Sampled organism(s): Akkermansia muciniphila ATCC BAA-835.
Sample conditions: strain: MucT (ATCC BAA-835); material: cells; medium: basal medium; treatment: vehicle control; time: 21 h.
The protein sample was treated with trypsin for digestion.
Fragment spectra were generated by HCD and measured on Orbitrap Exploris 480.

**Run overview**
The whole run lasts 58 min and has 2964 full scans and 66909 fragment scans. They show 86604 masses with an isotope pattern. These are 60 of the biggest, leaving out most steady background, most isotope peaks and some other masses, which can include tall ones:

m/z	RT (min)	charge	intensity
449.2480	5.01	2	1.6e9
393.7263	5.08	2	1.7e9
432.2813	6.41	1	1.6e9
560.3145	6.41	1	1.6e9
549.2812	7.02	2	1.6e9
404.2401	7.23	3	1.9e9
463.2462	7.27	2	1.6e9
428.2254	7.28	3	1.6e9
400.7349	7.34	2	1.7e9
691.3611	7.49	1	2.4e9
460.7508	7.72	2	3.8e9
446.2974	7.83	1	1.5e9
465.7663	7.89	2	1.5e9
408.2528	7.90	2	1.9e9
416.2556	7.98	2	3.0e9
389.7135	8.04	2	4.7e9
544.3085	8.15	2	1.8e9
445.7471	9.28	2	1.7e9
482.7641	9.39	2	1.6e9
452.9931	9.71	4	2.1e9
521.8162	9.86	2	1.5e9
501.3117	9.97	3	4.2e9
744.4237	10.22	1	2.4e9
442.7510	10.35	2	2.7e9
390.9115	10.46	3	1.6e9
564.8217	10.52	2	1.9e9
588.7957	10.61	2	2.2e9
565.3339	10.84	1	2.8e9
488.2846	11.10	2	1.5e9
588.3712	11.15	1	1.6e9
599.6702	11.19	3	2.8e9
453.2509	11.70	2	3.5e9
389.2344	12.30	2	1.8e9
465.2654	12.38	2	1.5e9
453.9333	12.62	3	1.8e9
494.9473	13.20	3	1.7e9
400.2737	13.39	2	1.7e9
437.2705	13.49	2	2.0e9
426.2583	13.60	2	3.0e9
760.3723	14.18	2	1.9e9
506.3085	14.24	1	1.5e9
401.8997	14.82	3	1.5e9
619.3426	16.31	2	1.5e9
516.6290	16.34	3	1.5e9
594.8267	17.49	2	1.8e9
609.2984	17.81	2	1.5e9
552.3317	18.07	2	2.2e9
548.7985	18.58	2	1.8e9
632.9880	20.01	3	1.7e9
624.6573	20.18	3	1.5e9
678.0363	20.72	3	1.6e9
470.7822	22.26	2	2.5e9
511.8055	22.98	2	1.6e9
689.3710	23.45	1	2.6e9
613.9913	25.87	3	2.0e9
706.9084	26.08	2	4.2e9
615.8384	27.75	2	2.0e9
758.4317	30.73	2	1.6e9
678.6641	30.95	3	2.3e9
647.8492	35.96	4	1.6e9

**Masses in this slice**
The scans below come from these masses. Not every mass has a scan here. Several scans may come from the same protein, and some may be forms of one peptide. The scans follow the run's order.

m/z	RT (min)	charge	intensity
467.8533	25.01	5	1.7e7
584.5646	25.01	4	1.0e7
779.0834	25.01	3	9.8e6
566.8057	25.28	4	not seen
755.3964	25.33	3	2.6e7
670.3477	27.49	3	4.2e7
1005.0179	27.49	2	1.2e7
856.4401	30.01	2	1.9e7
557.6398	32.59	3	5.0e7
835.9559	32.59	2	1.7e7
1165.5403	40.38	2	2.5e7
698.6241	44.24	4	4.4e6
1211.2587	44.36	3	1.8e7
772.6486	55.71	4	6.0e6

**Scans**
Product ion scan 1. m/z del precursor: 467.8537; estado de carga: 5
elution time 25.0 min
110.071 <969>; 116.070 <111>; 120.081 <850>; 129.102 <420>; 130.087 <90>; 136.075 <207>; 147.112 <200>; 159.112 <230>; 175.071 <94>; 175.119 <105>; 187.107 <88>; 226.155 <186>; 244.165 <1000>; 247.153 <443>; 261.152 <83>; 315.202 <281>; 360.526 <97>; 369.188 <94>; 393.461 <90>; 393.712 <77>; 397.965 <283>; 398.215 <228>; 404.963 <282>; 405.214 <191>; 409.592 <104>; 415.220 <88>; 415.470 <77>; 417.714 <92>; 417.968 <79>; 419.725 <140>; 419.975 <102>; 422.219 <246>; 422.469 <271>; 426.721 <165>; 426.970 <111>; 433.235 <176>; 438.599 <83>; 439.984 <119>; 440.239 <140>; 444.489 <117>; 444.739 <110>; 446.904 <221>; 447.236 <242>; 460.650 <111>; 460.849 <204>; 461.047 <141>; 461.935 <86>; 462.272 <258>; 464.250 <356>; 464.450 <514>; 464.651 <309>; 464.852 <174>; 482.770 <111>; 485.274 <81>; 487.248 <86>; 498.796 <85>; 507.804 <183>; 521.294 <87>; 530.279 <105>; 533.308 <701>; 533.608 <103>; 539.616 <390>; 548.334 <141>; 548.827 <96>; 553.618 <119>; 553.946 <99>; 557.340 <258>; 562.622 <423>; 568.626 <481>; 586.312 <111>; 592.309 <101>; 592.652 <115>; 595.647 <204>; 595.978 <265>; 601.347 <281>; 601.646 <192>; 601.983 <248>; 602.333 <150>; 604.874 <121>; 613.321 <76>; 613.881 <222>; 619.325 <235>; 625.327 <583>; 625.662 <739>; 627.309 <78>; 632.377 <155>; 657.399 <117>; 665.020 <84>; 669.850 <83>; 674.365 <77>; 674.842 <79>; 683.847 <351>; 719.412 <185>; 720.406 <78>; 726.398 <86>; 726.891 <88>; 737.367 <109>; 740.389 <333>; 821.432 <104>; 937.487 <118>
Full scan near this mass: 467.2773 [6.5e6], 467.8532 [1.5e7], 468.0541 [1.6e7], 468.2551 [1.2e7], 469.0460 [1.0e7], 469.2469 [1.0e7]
Rank 1: VRQHTDKVDC[+71.0371]LLHSVAFAPK, 0.85
Source protein: Enoyl-[acyl-carrier-protein] reductase [NADH] (Amuc_1642, B2UM18)
Peak identities: {"y1": 147.112, "y2": 244.165, "y3": 315.202, "y4": 462.272, "y5": 533.308, "y6": 632.377, "y7": 719.412, "y9++": 485.274, "b4": 521.294, "b4++": 261.152, "b6": 737.367, "b6++": 369.188, "b7++": 433.235, "b8++": 482.770, "b9+++": 360.526, "b10++": 627.309, "b11++": 683.847, "b12++": 740.389, "b13+++": 539.616, "b14+++": 568.626, "b15+++": 601.646, "b16++": 937.487, "b16+++": 625.327, "y1-H2O": 129.102, "y1-NH3": 130.087, "y2-H2O": 226.155, "y13-H2O++": 726.891, "b2-NH3++": 120.081, "b11-H2O++": 674.842, "parent-H2O^5": 464.250, "parent-NH3^5": 464.450, "internal-SV-CO": 159.112, "internal-SV": 187.107, "internal-SVAF": 405.214, "imm H": 110.071, "parent-NH3^5 iso1": 464.651, "parent-NH3^5 iso2": 464.852, "b15+++ iso1": 601.983, "b16+++ iso1": 625.662}

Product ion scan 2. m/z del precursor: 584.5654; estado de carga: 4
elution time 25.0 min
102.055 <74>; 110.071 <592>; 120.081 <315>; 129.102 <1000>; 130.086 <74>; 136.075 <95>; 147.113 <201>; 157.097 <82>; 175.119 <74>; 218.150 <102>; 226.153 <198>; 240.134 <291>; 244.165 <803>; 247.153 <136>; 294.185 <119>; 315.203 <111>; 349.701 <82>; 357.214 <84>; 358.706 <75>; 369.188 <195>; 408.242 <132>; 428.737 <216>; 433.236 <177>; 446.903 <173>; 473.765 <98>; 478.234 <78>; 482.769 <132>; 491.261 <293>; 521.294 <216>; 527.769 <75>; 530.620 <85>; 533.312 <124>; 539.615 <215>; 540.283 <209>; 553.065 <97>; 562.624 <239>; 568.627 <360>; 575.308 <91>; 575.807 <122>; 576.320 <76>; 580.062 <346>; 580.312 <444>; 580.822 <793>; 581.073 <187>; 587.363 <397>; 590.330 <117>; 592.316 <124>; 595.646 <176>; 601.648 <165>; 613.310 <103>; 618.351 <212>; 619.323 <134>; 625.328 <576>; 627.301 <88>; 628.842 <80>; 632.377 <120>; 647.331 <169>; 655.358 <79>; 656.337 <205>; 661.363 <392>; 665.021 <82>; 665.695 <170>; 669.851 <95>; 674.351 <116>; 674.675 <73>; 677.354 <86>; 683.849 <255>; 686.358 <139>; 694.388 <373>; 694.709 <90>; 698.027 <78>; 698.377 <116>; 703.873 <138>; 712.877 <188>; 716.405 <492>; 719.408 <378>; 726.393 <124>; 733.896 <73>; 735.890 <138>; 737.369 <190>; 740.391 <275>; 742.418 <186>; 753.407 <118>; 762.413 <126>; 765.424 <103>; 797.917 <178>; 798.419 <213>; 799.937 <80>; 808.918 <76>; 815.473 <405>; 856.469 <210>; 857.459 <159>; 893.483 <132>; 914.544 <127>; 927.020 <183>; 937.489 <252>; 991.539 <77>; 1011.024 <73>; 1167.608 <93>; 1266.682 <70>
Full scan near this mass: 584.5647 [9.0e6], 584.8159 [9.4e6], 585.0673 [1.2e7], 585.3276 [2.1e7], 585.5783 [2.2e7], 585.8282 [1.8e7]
Same neutral mass as scan 1, in a different charge state and at about the same time. The peaks in common include that scan's b16++, b16+++, y1, y2, y3, y5, y6 and y7.
Rank 1: VRQHTDKVDC[+71.0371]LLHSVAFAPK, 0.90
Source protein: Enoyl-[acyl-carrier-protein] reductase [NADH] (Amuc_1642, B2UM18)
Peak identities: {"y1": 147.113, "y2": 244.165, "y3": 315.203, "y5": 533.312, "y6": 632.377, "y7": 719.408, "y8": 856.469, "y8++": 428.737, "y11++": 628.842, "y12++": 686.358, "y13++": 735.890, "y14++": 799.937, "y15++": 857.459, "b4": 521.294, "b6": 737.369, "b6++": 369.188, "b7++": 433.236, "b8++": 482.769, "b9++": 540.283, "b10++": 627.301, "b11++": 683.849, "b12++": 740.391, "b13++": 808.918, "b13+++": 539.615, "b14+++": 568.627, "b15+++": 601.648, "b16++": 937.489, "b16+++": 625.328, "b17++": 1011.024, "b17+++": 674.351, "b18+++": 698.027, "y1-H2O": 129.102, "y1-NH3": 130.086, "y2-H2O": 226.153, "y12-H2O++": 677.354, "b2-NH3++": 120.081, "b8-H2O++": 473.765, "parent-H2O++++": 580.062, "parent-NH3++++": 580.312, "imm H": 110.071}

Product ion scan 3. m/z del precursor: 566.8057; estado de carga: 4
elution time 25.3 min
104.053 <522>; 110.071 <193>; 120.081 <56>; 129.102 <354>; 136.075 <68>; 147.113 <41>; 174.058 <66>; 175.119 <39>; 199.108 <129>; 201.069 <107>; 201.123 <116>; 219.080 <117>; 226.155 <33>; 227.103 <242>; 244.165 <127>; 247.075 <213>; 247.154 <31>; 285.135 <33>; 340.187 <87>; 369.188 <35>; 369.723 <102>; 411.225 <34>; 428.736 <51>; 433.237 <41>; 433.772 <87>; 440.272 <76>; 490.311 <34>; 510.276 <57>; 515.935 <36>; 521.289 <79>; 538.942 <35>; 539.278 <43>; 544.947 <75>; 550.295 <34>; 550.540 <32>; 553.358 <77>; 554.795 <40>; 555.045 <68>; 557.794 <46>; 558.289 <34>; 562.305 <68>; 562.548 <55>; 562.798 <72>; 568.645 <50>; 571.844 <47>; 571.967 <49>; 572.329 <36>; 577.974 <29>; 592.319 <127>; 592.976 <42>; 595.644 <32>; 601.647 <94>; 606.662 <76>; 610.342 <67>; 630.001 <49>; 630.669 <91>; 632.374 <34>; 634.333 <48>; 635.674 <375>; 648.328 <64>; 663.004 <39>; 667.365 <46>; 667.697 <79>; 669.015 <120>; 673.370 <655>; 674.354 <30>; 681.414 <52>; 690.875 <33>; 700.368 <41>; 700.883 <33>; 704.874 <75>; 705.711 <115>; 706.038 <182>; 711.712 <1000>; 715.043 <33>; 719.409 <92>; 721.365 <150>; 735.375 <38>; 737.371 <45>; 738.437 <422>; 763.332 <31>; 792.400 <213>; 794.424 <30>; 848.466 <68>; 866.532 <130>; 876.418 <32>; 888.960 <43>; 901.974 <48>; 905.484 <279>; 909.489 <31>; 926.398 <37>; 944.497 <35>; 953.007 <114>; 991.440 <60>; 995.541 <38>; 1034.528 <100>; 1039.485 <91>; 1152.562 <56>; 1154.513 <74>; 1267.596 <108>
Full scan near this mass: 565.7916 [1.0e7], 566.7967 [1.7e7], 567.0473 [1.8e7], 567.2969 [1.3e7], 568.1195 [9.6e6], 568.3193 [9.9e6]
Against scan 1, this peptide measures about 71.04 Da lighter. Shared peaks include scan 1's b4, b6, b6++, b7++, y1, y2, y6 and y7. Shifted by that mass, divided by the ion's charge: scan 1's b11++ to 648.328, b12++ to 704.874, b13+++ to 515.935, b14+++ to 544.947, b15+++ to 577.974.
Rank 1: VRQHTDKVDCLLHSVAFAPK, 0.90
Source protein: Enoyl-[acyl-carrier-protein] reductase [NADH] (Amuc_1642, B2UM18)
Peak identities: {"y1": 147.113, "y2": 244.165, "y6": 632.374, "y7": 719.409, "y8++": 428.736, "y13++": 700.368, "b4": 521.289, "b6": 737.371, "b6++": 369.188, "b7++": 433.237, "b11++": 648.328, "b12++": 704.874, "b13+++": 515.935, "b14+++": 544.947, "b15+++": 577.974, "b16++": 901.974, "b16+++": 601.647, "b18+++": 674.354, "y1-H2O": 129.102, "y2-H2O": 226.155, "b2-NH3++": 120.081, "parent-H2O++++": 562.305, "parent-NH3++++": 562.548, "imm H": 110.071, "parent-NH3++++ iso1": 562.798}

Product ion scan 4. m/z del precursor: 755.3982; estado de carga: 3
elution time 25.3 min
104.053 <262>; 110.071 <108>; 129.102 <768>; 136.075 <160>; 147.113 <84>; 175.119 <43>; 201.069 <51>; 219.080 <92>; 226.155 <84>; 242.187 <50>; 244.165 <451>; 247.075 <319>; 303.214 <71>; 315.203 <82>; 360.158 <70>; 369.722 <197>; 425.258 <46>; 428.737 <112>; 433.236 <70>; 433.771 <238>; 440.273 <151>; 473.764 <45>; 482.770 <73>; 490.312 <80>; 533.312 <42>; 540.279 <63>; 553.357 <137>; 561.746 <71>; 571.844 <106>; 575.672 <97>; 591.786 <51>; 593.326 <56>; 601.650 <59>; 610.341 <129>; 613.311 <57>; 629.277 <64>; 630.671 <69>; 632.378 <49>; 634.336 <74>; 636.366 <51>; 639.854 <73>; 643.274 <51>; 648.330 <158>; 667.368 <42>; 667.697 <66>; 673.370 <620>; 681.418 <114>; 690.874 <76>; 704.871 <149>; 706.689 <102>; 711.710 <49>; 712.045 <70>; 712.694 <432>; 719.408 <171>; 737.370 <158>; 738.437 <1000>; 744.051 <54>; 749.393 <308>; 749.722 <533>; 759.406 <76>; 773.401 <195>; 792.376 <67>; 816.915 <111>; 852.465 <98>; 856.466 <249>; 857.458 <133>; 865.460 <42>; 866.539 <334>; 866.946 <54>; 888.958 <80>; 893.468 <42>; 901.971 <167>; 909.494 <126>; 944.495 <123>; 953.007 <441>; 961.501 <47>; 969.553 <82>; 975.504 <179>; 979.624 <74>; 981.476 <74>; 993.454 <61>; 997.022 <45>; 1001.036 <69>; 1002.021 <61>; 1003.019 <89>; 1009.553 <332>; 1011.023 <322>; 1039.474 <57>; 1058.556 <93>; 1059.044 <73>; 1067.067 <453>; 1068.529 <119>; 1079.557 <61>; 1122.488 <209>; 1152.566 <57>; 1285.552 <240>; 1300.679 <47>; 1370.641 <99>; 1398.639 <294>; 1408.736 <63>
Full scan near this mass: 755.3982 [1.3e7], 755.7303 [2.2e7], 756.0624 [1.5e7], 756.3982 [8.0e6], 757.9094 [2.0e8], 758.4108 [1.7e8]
Same neutral mass as scan 3, at another charge and at about the same time. The peaks in common include that scan's b11++, b12++, b16++, y1, y2, y6, y7 and y8++.
Rank 1: VRQHTDKVDCLLHSVAFAPK, 0.90
Source protein: Enoyl-[acyl-carrier-protein] reductase [NADH] (Amuc_1642, B2UM18)
Peak identities: {"y1": 147.113, "y2": 244.165, "y3": 315.203, "y5": 533.312, "y6": 632.378, "y7": 719.408, "y8": 856.466, "y8++": 428.737, "y9": 969.553, "y11++": 593.326, "y12": 1300.679, "b6": 737.370, "b7": 865.460, "b7++": 433.236, "b8++": 482.770, "b9": 1079.557, "b9++": 540.279, "b10++": 591.786, "b11++": 648.330, "b12": 1408.736, "b12++": 704.871, "b13++": 773.401, "b14++": 816.915, "b16++": 901.971, "b17++": 975.504, "b18++": 1011.023, "y1-H2O": 129.102, "y2-H2O": 226.155, "b8-H2O++": 473.764, "b18-H2O++": 1002.021, "parent-H2O+++": 749.393, "parent-NH3+++": 749.722, "imm H": 110.071}

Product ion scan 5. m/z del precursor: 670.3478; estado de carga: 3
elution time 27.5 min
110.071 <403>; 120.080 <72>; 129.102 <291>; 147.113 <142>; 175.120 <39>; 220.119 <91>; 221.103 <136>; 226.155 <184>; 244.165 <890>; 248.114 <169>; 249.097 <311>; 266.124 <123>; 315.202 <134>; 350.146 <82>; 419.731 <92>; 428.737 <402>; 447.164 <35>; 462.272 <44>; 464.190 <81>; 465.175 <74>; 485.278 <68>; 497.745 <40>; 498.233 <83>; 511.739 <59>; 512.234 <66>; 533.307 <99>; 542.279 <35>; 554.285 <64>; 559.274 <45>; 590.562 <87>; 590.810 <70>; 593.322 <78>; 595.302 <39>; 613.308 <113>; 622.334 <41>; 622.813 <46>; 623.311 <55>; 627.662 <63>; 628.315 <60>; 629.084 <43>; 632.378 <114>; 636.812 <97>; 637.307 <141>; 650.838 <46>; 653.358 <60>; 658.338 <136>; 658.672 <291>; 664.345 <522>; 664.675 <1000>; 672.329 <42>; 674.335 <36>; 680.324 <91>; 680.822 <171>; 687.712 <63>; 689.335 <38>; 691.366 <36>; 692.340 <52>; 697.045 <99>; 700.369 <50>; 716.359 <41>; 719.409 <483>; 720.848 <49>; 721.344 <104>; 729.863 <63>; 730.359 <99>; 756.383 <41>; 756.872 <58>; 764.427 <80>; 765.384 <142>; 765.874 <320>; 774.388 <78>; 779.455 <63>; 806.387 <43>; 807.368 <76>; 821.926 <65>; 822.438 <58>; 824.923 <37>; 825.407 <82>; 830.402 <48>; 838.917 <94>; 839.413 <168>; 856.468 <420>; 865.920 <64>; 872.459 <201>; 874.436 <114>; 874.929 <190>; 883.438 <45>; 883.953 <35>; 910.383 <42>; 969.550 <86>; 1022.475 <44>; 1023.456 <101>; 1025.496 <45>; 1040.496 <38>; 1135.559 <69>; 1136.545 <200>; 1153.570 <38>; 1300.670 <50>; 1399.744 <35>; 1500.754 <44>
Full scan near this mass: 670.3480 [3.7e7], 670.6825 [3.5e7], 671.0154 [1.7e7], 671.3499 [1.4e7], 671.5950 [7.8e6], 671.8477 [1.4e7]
Compared with scan 4, this peptide measures about 255.15 Da lighter. The peaks in common include scan 4's y5, y6, y7, y8, y8++, y9, y11++ and y12. Shifted by that mass, divided by the ion's charge: scan 4's b12 to 1153.570 (b10 here), b14++ to 689.335 (b12++ here), b16++ to 774.388 (b14++ here), b18++ to 883.438 (b16++ here).
Rank 1: QHTDKVDCLLHSVAFAPK, 0.99
Source protein: Enoyl-[acyl-carrier-protein] reductase [NADH] (Amuc_1642, B2UM18)
Peak identities: {"y1": 147.113, "y2": 244.165, "y3": 315.202, "y4": 462.272, "y5": 533.307, "y6": 632.378, "y7": 719.409, "y8": 856.468, "y8++": 428.737, "y9": 969.550, "y9++": 485.278, "y11++": 593.322, "y12": 1300.670, "y12++": 650.838, "y13": 1399.744, "y13++": 700.369, "y14++": 764.427, "y15++": 821.926, "y16++": 872.459, "y17+++": 627.662, "b2": 266.124, "b10": 1153.570, "b12++": 689.335, "b14++": 774.388, "b16++": 883.438, "y1-H2O": 129.102, "y2-H2O": 226.155, "y8-H2O++": 419.731, "b2-H2O": 248.114, "b2-NH3": 249.097, "b3-NH3": 350.146, "b4-H2O": 464.190, "b4-NH3": 465.175, "b6-NH3": 692.340, "b7-NH3": 807.368, "b9-H2O": 1022.475, "b9-NH3": 1023.456, "b9-H2O++": 511.739, "b9-NH3++": 512.234, "b10-H2O": 1135.559, "b10-NH3": 1136.545, "b11-H2O++": 636.812, "b11-NH3++": 637.307, "b12-H2O++": 680.324, "b12-NH3++": 680.822, "b13-H2O++": 729.863, "b13-NH3++": 730.359, "b14-H2O++": 765.384, "b14-NH3++": 765.874, "b15-H2O++": 838.917, "b15-NH3++": 839.413, "b16-H2O++": 874.436, "b16-NH3++": 874.929, "parent-H2O+++": 664.345, "parent-NH3+++": 664.675, "imm H": 110.071, "imm F": 120.080}

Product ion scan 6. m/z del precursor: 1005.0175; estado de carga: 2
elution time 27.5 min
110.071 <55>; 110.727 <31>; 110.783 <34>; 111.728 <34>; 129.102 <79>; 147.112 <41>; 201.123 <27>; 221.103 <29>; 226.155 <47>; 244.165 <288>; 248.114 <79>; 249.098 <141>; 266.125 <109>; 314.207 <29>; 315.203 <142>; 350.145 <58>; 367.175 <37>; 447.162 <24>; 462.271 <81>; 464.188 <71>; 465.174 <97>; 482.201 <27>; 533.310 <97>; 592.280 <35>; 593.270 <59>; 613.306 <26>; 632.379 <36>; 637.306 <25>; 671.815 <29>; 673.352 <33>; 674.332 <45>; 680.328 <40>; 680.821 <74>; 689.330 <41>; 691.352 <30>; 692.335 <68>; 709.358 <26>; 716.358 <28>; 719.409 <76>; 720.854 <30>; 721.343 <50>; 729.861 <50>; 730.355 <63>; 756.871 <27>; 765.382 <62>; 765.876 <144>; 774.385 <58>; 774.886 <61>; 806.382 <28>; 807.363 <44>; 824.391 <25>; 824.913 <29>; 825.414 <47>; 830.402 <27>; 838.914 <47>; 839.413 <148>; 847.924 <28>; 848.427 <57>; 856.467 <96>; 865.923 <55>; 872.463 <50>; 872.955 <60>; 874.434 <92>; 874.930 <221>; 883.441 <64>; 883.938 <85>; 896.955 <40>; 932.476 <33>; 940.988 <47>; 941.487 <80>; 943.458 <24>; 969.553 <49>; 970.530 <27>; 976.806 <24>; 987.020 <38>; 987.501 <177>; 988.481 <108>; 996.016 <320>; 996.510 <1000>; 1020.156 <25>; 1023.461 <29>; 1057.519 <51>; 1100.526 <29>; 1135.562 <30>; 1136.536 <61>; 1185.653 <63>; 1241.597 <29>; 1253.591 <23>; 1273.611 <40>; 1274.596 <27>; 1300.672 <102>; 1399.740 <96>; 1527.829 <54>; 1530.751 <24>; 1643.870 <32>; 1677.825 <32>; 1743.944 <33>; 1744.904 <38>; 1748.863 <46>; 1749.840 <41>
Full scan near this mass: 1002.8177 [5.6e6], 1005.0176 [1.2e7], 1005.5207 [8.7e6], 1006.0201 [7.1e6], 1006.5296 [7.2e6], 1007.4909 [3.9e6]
Same neutral mass as scan 5, in a different charge state and at about the same time. Shared peaks include scan 5's y5, y6, y7, y8, y9, y12, y13 and y16++.
Rank 1: QHTDKVDCLLHSVAFAPK, 0.99
Source protein: Enoyl-[acyl-carrier-protein] reductase [NADH] (Amuc_1642, B2UM18)
Peak identities: {"y1": 147.112, "y2": 244.165, "y3": 315.203, "y4": 462.271, "y5": 533.310, "y6": 632.379, "y7": 719.409, "y8": 856.467, "y9": 969.553, "y11": 1185.653, "y12": 1300.672, "y13": 1399.740, "y14": 1527.829, "y16++": 872.463, "y17++": 940.988, "b2": 266.125, "b3": 367.175, "b4": 482.201, "b6": 709.358, "b7": 824.391, "b12++": 689.330, "b14++": 774.385, "b15++": 847.924, "b16++": 883.441, "y1-H2O": 129.102, "y2-H2O": 226.155, "y17-NH3++": 932.476, "b2-H2O": 248.114, "b2-NH3": 249.098, "b3-NH3": 350.145, "b4-H2O": 464.188, "b4-NH3": 465.174, "b5-H2O": 592.280, "b5-NH3": 593.270, "b6-H2O": 691.352, "b6-NH3": 692.335, "b7-H2O": 806.382, "b7-NH3": 807.363, "b9-NH3": 1023.461, "b10-H2O": 1135.562, "b10-NH3": 1136.536, "b11-NH3": 1273.611, "b11-NH3++": 637.306, "b12-H2O++": 680.328, "b12-NH3++": 680.821, "b13-H2O++": 729.861, "b13-NH3++": 730.355, "b14-NH3": 1530.751, "b14-H2O++": 765.382, "b14-NH3++": 765.876, "b15-NH3": 1677.825, "b15-H2O++": 838.914, "b15-NH3++": 839.413, "b16-NH3": 1748.863, "b16-H2O++": 874.434, "b16-NH3++": 874.930, "parent-H2O++": 996.016, "parent-NH3++": 996.510, "imm H": 110.071, "b14++ iso1": 774.886, "b15++ iso1": 848.427, "b16++ iso1": 883.938, "y17++ iso1": 941.487}

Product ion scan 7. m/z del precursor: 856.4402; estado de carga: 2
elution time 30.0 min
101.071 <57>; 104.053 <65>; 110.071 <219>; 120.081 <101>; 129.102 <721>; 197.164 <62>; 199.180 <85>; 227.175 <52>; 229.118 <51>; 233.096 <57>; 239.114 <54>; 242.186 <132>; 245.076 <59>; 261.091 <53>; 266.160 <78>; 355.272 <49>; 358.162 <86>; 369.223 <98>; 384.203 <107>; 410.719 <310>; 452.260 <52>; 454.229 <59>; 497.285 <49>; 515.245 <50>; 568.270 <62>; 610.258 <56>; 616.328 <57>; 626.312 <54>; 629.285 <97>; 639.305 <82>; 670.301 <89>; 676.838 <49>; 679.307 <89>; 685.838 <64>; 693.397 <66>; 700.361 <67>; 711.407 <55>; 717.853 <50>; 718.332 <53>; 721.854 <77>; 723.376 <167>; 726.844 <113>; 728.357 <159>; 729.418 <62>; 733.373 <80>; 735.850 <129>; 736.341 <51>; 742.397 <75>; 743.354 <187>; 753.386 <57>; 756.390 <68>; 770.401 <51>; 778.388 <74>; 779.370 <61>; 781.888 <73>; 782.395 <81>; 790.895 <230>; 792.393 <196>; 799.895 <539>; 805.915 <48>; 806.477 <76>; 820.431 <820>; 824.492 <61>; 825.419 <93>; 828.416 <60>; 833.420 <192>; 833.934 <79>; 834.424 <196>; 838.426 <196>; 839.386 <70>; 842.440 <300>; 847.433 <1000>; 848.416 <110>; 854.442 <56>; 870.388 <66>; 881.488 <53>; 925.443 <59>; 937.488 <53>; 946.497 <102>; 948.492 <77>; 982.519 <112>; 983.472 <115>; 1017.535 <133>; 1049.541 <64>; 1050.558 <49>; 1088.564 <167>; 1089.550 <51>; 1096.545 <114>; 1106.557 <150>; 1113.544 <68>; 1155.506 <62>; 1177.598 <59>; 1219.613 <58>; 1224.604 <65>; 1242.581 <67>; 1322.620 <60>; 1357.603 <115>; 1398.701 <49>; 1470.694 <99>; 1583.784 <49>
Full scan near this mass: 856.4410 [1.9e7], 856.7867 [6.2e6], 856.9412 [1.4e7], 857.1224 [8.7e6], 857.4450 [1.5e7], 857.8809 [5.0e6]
Rank 1: EALGGSFLETGREAFK, 0.90
Source protein: Enoyl-[acyl-carrier-protein] reductase [NADH] (Amuc_1642, B2UM18)
Peak identities: {"y9": 1050.558, "y13": 1398.701, "y14++": 756.390, "b6": 515.245, "y1-H2O": 129.102, "parent-H2O++": 847.433, "imm F": 120.081}
Further peaks fit a co-eluting peptide: LGAPATVTIPLDQNAGTQPPEQPRP [z=3] - y3 369.223, y4 497.285, b8 711.407, y6 723.376, y7 820.431, b9 824.492, y8 948.492, y9 1049.541, y10 1106.557, y11 1177.598

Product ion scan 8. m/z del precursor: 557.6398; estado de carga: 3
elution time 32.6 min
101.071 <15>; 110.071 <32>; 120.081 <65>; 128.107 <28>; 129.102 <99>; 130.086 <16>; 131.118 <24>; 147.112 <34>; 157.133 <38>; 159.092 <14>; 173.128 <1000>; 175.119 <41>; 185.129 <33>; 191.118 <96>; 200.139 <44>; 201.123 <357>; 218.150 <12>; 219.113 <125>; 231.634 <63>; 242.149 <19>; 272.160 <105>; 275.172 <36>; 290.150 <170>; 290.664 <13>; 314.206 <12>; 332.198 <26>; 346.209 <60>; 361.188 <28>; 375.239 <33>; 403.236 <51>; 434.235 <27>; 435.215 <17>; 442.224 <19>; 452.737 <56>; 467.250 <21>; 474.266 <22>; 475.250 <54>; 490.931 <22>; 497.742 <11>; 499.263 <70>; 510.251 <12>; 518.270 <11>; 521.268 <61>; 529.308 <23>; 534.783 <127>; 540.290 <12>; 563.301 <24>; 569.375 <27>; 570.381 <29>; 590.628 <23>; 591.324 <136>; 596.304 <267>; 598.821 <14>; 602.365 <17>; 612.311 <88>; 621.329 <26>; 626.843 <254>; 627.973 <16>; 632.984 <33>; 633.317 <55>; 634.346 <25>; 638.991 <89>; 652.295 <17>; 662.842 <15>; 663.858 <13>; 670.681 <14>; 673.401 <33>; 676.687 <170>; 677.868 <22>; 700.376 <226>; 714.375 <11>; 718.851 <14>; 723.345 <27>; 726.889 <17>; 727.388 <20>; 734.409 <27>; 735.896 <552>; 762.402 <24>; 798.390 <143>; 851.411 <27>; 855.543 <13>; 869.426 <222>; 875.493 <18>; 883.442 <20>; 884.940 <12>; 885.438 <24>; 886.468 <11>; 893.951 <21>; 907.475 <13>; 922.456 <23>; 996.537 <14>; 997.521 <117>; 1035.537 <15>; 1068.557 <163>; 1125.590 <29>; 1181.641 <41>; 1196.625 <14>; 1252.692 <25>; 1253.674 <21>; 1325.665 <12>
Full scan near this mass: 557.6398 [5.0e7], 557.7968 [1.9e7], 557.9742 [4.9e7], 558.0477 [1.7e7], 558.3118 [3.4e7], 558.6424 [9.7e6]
Rank 1: SIAFAIAKAWHEAGAK, 0.99
Source protein: Enoyl-[acyl-carrier-protein] reductase [NADH] (Amuc_1642, B2UM18)
Peak identities: {"y1": 147.112, "y2": 218.150, "y3": 275.172, "y4": 346.209, "y5": 475.250, "y6": 612.311, "y7": 798.390, "y8": 869.426, "y8++": 435.215, "y9": 997.521, "y9++": 499.263, "y10": 1068.557, "y10++": 534.783, "y11": 1181.641, "y11++": 591.324, "y12++": 626.843, "y13++": 700.376, "y13+++": 467.250, "y14++": 735.896, "y14+++": 490.931, "b2": 201.123, "b3": 272.160, "b14++": 727.388, "y1-H2O": 129.102, "y1-NH3": 130.086, "y2-H2O": 200.139, "y8-H2O": 851.411, "y14-H2O++": 726.889, "a2": 173.128, "internal-IA-CO": 157.133, "internal-IA": 185.129, "internal-AF-CO": 191.118, "internal-AF": 219.113, "internal-AFA": 290.150, "internal-IAF": 332.198, "internal-IAFA": 403.236, "imm H": 110.071, "imm F": 120.081, "imm W": 159.092}

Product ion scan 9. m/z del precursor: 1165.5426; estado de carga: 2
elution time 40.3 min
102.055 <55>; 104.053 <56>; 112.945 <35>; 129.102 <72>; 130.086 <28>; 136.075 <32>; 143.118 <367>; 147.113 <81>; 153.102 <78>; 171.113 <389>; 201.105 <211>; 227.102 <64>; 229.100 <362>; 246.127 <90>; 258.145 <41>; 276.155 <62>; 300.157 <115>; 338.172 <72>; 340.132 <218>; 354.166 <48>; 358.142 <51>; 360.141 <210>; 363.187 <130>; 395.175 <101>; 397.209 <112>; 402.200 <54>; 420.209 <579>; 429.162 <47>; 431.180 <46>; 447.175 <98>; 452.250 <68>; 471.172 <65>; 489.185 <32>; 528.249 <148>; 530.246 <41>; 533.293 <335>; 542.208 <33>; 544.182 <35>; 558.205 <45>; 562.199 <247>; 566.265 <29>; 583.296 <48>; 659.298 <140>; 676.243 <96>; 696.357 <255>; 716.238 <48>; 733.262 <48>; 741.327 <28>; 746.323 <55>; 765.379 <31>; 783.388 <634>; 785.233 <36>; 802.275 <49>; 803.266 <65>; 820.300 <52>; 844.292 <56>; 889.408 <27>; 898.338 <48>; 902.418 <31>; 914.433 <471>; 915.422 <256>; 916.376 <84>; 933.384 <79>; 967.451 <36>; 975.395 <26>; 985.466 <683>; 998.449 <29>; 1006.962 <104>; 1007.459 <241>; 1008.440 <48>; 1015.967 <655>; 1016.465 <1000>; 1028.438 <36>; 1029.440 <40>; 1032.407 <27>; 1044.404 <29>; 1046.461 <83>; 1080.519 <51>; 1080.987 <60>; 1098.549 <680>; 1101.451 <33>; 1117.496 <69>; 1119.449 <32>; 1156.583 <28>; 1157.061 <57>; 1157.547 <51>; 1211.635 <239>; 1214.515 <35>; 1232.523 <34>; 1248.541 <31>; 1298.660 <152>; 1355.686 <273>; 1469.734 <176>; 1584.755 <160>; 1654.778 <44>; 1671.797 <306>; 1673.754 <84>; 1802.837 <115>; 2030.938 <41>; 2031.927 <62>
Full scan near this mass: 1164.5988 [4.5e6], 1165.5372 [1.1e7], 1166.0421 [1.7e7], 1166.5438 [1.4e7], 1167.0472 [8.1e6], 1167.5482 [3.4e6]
Rank 1: AVEPMMSDNGSILAMSYLGSEK, 0.99
Source protein: Enoyl-[acyl-carrier-protein] reductase [NADH] (Amuc_1642, B2UM18)
Peak identities: {"y1": 147.113, "y2": 276.155, "y3": 363.187, "y4": 420.209, "y5": 533.293, "y6": 696.357, "y7": 783.388, "y8": 914.433, "y9": 985.466, "y10": 1098.549, "y11": 1211.635, "y12": 1298.660, "y13": 1355.686, "y14": 1469.734, "y15": 1584.755, "y16": 1671.797, "y17": 1802.837, "y18++": 967.451, "y19": 2030.938, "y19++": 1015.967, "b2": 171.113, "b3": 300.157, "b4": 397.209, "b5": 528.249, "b6": 659.298, "b7": 746.323, "b9": 975.395, "b10": 1032.407, "b11": 1119.449, "b12": 1232.523, "y1-H2O": 129.102, "y1-NH3": 130.086, "y2-H2O": 258.145, "y4-H2O": 402.200, "y7-H2O": 765.379, "y16-NH3": 1654.778, "y19-H2O++": 1006.962, "y19-NH3++": 1007.459, "b2-H2O": 153.102, "b12-H2O": 1214.515, "a2": 143.118, "internal-PM-CO": 201.105, "internal-EP": 227.102, "internal-PM": 229.100, "internal-EPM-H2O": 340.132, "internal-EPM": 358.142, "internal-PMM": 360.141, "internal-PMMS": 447.175, "internal-EPMM": 489.185, "internal-PMMSD": 562.199, "internal-PMMSDN": 676.243, "imm E": 102.055, "imm M": 104.053, "imm Y": 136.075, "y19++ iso1": 1016.465, "y19 iso1": 2031.927}

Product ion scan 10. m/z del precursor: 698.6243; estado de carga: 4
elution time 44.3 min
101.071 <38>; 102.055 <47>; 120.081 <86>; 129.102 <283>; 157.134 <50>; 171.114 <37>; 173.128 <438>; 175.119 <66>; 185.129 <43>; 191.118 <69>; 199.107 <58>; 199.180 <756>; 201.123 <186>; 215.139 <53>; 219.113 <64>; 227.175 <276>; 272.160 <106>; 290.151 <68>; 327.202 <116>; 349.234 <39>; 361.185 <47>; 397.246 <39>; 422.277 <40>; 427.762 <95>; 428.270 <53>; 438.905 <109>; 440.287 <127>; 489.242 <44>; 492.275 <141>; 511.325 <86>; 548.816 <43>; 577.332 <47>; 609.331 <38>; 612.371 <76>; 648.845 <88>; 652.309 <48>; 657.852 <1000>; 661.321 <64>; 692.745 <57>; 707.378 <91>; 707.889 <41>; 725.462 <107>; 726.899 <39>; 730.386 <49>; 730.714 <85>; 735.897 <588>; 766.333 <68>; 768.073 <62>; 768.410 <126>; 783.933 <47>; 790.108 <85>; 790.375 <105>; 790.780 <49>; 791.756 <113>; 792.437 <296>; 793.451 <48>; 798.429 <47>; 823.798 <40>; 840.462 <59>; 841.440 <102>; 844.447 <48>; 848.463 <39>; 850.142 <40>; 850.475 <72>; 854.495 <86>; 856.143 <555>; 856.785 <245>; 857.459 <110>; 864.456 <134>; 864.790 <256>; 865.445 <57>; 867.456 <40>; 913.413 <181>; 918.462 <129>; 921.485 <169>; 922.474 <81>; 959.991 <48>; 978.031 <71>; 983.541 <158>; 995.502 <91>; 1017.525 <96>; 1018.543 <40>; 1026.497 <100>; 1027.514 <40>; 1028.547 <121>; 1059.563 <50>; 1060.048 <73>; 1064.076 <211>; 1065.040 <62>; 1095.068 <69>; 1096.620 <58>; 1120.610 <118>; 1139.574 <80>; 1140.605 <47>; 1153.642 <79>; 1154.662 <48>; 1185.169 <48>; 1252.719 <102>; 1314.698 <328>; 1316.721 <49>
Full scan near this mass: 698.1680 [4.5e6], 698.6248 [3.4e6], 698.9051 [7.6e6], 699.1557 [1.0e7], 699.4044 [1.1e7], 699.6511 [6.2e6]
Relative to scan 8, the neutral mass is about 1120.57 Da heavier. Shared peaks include that scan's b2 and b3. Shifted by that mass, divided by the ion's charge: that scan's y8++ to 995.502 (y17++ here), y9++ to 1059.563 (y18++ here), y10++ to 1095.068 (y19++ here), y14+++ to 864.456 (y23+++ here).
Rank 1: SIAFAIAKAWHEAGAKLIFNYQGER, 0.99
Source protein: Enoyl-[acyl-carrier-protein] reductase [NADH] (Amuc_1642, B2UM18)
Peak identities: {"y1": 175.119, "y3": 361.185, "y4": 489.242, "y5": 652.309, "y6": 766.333, "y7": 913.413, "y8": 1026.497, "y9": 1139.574, "y16++": 959.991, "y17++": 995.502, "y18++": 1059.563, "y19++": 1095.068, "y19+++": 730.386, "y20+++": 768.073, "y21+++": 791.756, "y23+++": 864.456, "b2": 201.123, "b3": 272.160, "b21+++": 768.410, "a2": 173.128, "imm Q": 101.071, "imm E": 102.055, "imm F": 120.081, "y19+++ iso1": 730.714, "y23+++ iso1": 864.790}
Further peaks fit a co-eluting peptide: LIPTKIATLEELGVPTVVKEFAHMR [z=4] - b2 227.175, y5 661.321, y7 918.462, y8 1017.525, y11 1314.698

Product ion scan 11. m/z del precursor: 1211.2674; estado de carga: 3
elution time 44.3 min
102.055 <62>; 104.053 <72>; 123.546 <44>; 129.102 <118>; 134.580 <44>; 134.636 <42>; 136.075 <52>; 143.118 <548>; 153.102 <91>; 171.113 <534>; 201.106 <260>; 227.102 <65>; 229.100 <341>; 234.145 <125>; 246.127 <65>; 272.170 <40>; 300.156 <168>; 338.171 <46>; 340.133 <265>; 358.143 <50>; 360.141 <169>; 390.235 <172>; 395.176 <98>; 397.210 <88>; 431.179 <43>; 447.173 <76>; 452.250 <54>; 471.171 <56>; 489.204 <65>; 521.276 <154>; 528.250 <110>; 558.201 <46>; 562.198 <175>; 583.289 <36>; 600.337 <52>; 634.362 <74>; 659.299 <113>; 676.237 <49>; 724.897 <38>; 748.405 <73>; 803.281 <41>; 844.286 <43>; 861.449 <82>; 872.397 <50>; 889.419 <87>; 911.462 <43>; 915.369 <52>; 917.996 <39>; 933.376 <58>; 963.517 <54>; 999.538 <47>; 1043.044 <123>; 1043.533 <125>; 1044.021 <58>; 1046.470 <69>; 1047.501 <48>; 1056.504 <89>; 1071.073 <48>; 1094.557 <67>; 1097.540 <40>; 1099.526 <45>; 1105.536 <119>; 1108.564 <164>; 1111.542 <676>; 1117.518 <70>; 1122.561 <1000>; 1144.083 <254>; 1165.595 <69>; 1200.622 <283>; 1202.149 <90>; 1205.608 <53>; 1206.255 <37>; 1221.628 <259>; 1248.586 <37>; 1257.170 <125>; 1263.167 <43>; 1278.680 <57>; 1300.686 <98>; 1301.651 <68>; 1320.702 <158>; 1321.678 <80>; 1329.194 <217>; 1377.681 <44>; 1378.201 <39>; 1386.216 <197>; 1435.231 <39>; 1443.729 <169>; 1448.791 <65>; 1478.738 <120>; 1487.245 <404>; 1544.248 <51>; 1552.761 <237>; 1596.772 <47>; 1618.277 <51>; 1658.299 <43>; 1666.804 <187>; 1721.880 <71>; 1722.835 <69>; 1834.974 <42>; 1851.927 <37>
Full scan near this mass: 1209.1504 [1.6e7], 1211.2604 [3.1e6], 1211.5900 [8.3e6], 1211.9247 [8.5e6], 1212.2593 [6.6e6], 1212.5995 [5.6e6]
Relative to scan 9, the neutral mass is about 1301.71 Da heavier. Recurring here: scan 9's b2, b3, b4, b5 and b6. Shifted by that mass, divided by the ion's charge: that scan's y1 to 1448.791 (y13 here), y5 to 1834.974 (y17 here), y18++ to 1618.277 (y30++ here), y19++ to 1666.804 (y31++ here).
Rank 1: AVEPMMSDNGSILAMSYLGSEKVVPNYNLMGVSK, 0.90
Source protein: Enoyl-[acyl-carrier-protein] reductase [NADH] (Amuc_1642, B2UM18)
Peak identities: {"y2": 234.145, "y4": 390.235, "y5": 521.276, "y6": 634.362, "y7": 748.405, "y8": 911.462, "y10": 1122.561, "y11": 1221.628, "y12": 1320.702, "y13": 1448.791, "y13++": 724.897, "y16": 1721.880, "y16++": 861.449, "y17": 1834.974, "y17++": 917.996, "y18++": 999.538, "y19++": 1043.044, "y20++": 1108.564, "y21++": 1144.083, "y22++": 1200.622, "y23++": 1257.170, "y24++": 1300.686, "y25++": 1329.194, "y26++": 1386.216, "y27++": 1443.729, "y28++": 1487.245, "y29++": 1552.761, "y30++": 1618.277, "y31++": 1666.804, "y31+++": 1111.542, "b2": 171.113, "b3": 300.156, "b4": 397.210, "b5": 528.250, "b6": 659.299, "y1-H2O": 129.102, "y10-NH3": 1105.536, "y26-NH3++": 1377.681, "y27-NH3++": 1435.231, "y28-NH3++": 1478.738, "y29-NH3++": 1544.248, "y31-NH3++": 1658.299, "y32-NH3++": 1722.835, "b2-H2O": 153.102, "a2": 143.118, "internal-PM-CO": 201.106, "internal-EP": 227.102, "internal-PM": 229.100, "internal-EPM-H2O": 340.133, "internal-EPM": 358.143, "internal-PMM": 360.141, "internal-PMMS": 447.173, "internal-PMMSD": 562.198, "imm E": 102.055, "imm M": 104.053, "imm Y": 136.075}

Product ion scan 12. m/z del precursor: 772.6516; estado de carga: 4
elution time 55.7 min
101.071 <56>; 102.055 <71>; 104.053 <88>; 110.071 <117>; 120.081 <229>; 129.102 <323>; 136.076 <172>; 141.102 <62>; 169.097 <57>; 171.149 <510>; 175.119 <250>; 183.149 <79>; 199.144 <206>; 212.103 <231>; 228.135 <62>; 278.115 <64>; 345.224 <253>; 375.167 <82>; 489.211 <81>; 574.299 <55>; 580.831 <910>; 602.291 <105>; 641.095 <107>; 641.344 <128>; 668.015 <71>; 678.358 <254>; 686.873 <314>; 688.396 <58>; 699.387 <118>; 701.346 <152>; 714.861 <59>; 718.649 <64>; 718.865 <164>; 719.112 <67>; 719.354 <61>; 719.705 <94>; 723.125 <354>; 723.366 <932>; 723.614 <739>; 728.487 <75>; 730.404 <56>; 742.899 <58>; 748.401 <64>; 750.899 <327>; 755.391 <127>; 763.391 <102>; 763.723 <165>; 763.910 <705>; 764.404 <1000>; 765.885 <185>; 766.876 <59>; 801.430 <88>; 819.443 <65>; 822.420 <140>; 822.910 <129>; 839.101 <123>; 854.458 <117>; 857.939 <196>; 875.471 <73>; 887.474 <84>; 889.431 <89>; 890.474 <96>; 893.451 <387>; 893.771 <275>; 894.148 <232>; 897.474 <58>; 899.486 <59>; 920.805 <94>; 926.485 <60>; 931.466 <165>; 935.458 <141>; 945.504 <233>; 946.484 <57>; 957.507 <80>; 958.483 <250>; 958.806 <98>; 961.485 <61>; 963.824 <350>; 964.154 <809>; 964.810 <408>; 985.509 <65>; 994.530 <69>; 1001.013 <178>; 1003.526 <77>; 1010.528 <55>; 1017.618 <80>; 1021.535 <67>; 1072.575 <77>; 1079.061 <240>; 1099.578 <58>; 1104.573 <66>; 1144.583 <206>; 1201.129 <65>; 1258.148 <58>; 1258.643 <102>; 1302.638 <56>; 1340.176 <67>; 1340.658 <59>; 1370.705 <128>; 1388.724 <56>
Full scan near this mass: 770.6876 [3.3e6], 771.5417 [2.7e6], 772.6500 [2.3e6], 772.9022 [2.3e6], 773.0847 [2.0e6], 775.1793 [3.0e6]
Rank 1: VVPNYNLMGVSKAALEACTRYLAYDLGR, 0.99
Source protein: Enoyl-[acyl-carrier-protein] reductase [NADH] (Amuc_1642, B2UM18)
Peak identities: {"y1": 175.119, "y3": 345.224, "y12++": 701.346, "y13++": 765.885, "y14++": 822.420, "y15++": 857.939, "y16++": 893.451, "y17++": 957.507, "y18++": 1001.013, "y20++": 1079.061, "y20+++": 719.705, "y21++": 1144.583, "y21+++": 763.391, "y22++": 1201.129, "y23++": 1258.148, "y23+++": 839.101, "y26+++": 963.824, "b2": 199.144, "b8": 931.466, "b13-H2O++": 678.358, "a2": 171.149, "internal-PNY": 375.167, "internal-PNYN": 489.211, "internal-PNYNL": 602.291, "imm E": 102.055, "imm M": 104.053, "imm Y": 136.076, "y21+++ iso1": 763.723, "y26+++ iso1": 964.154, "y23++ iso1": 1258.643}

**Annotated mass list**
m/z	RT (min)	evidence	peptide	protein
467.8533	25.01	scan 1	VRQHTDKVDC[+71.0371]LLHSVAFAPK	Enoyl-[acyl-carrier-protein] reductase [NADH] (B2UM18)
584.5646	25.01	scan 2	VRQHTDKVDC[+71.0371]LLHSVAFAPK	Enoyl-[acyl-carrier-protein] reductase [NADH] (B2UM18)
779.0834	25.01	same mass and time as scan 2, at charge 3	VRQHTDKVDC[+71.0371]LLHSVAFAPK	Enoyl-[acyl-carrier-protein] reductase [NADH] (B2UM18)
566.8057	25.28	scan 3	VRQHTDKVDCLLHSVAFAPK	Enoyl-[acyl-carrier-protein] reductase [NADH] (B2UM18)
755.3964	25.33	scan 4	VRQHTDKVDCLLHSVAFAPK	Enoyl-[acyl-carrier-protein] reductase [NADH] (B2UM18)
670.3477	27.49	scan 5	QHTDKVDCLLHSVAFAPK	Enoyl-[acyl-carrier-protein] reductase [NADH] (B2UM18)
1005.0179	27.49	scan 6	QHTDKVDCLLHSVAFAPK	Enoyl-[acyl-carrier-protein] reductase [NADH] (B2UM18)
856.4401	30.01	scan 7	EALGGSFLETGREAFK	Enoyl-[acyl-carrier-protein] reductase [NADH] (B2UM18)
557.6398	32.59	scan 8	SIAFAIAKAWHEAGAK	Enoyl-[acyl-carrier-protein] reductase [NADH] (B2UM18)
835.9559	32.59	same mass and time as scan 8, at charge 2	SIAFAIAKAWHEAGAK	Enoyl-[acyl-carrier-protein] reductase [NADH] (B2UM18)
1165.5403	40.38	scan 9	AVEPMMSDNGSILAMSYLGSEK	Enoyl-[acyl-carrier-protein] reductase [NADH] (B2UM18)
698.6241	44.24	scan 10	SIAFAIAKAWHEAGAKLIFNYQGER	Enoyl-[acyl-carrier-protein] reductase [NADH] (B2UM18)
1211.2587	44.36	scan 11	AVEPMMSDNGSILAMSYLGSEKVVPNYNLMGVSK	Enoyl-[acyl-carrier-protein] reductase [NADH] (B2UM18)
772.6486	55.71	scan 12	VVPNYNLMGVSKAALEACTRYLAYDLGR	Enoyl-[acyl-carrier-protein] reductase [NADH] (B2UM18)

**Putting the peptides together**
- Scans 1, 2, 3, 4, 5, 6, 7, 8, 9, 10, 11 and 12: 8 peptides of Enoyl-[acyl-carrier-protein] reductase [NADH] (Amuc_1642, B2UM18). These scans cover residues 21-45, 82-117 and 133-182 of its 260 residues.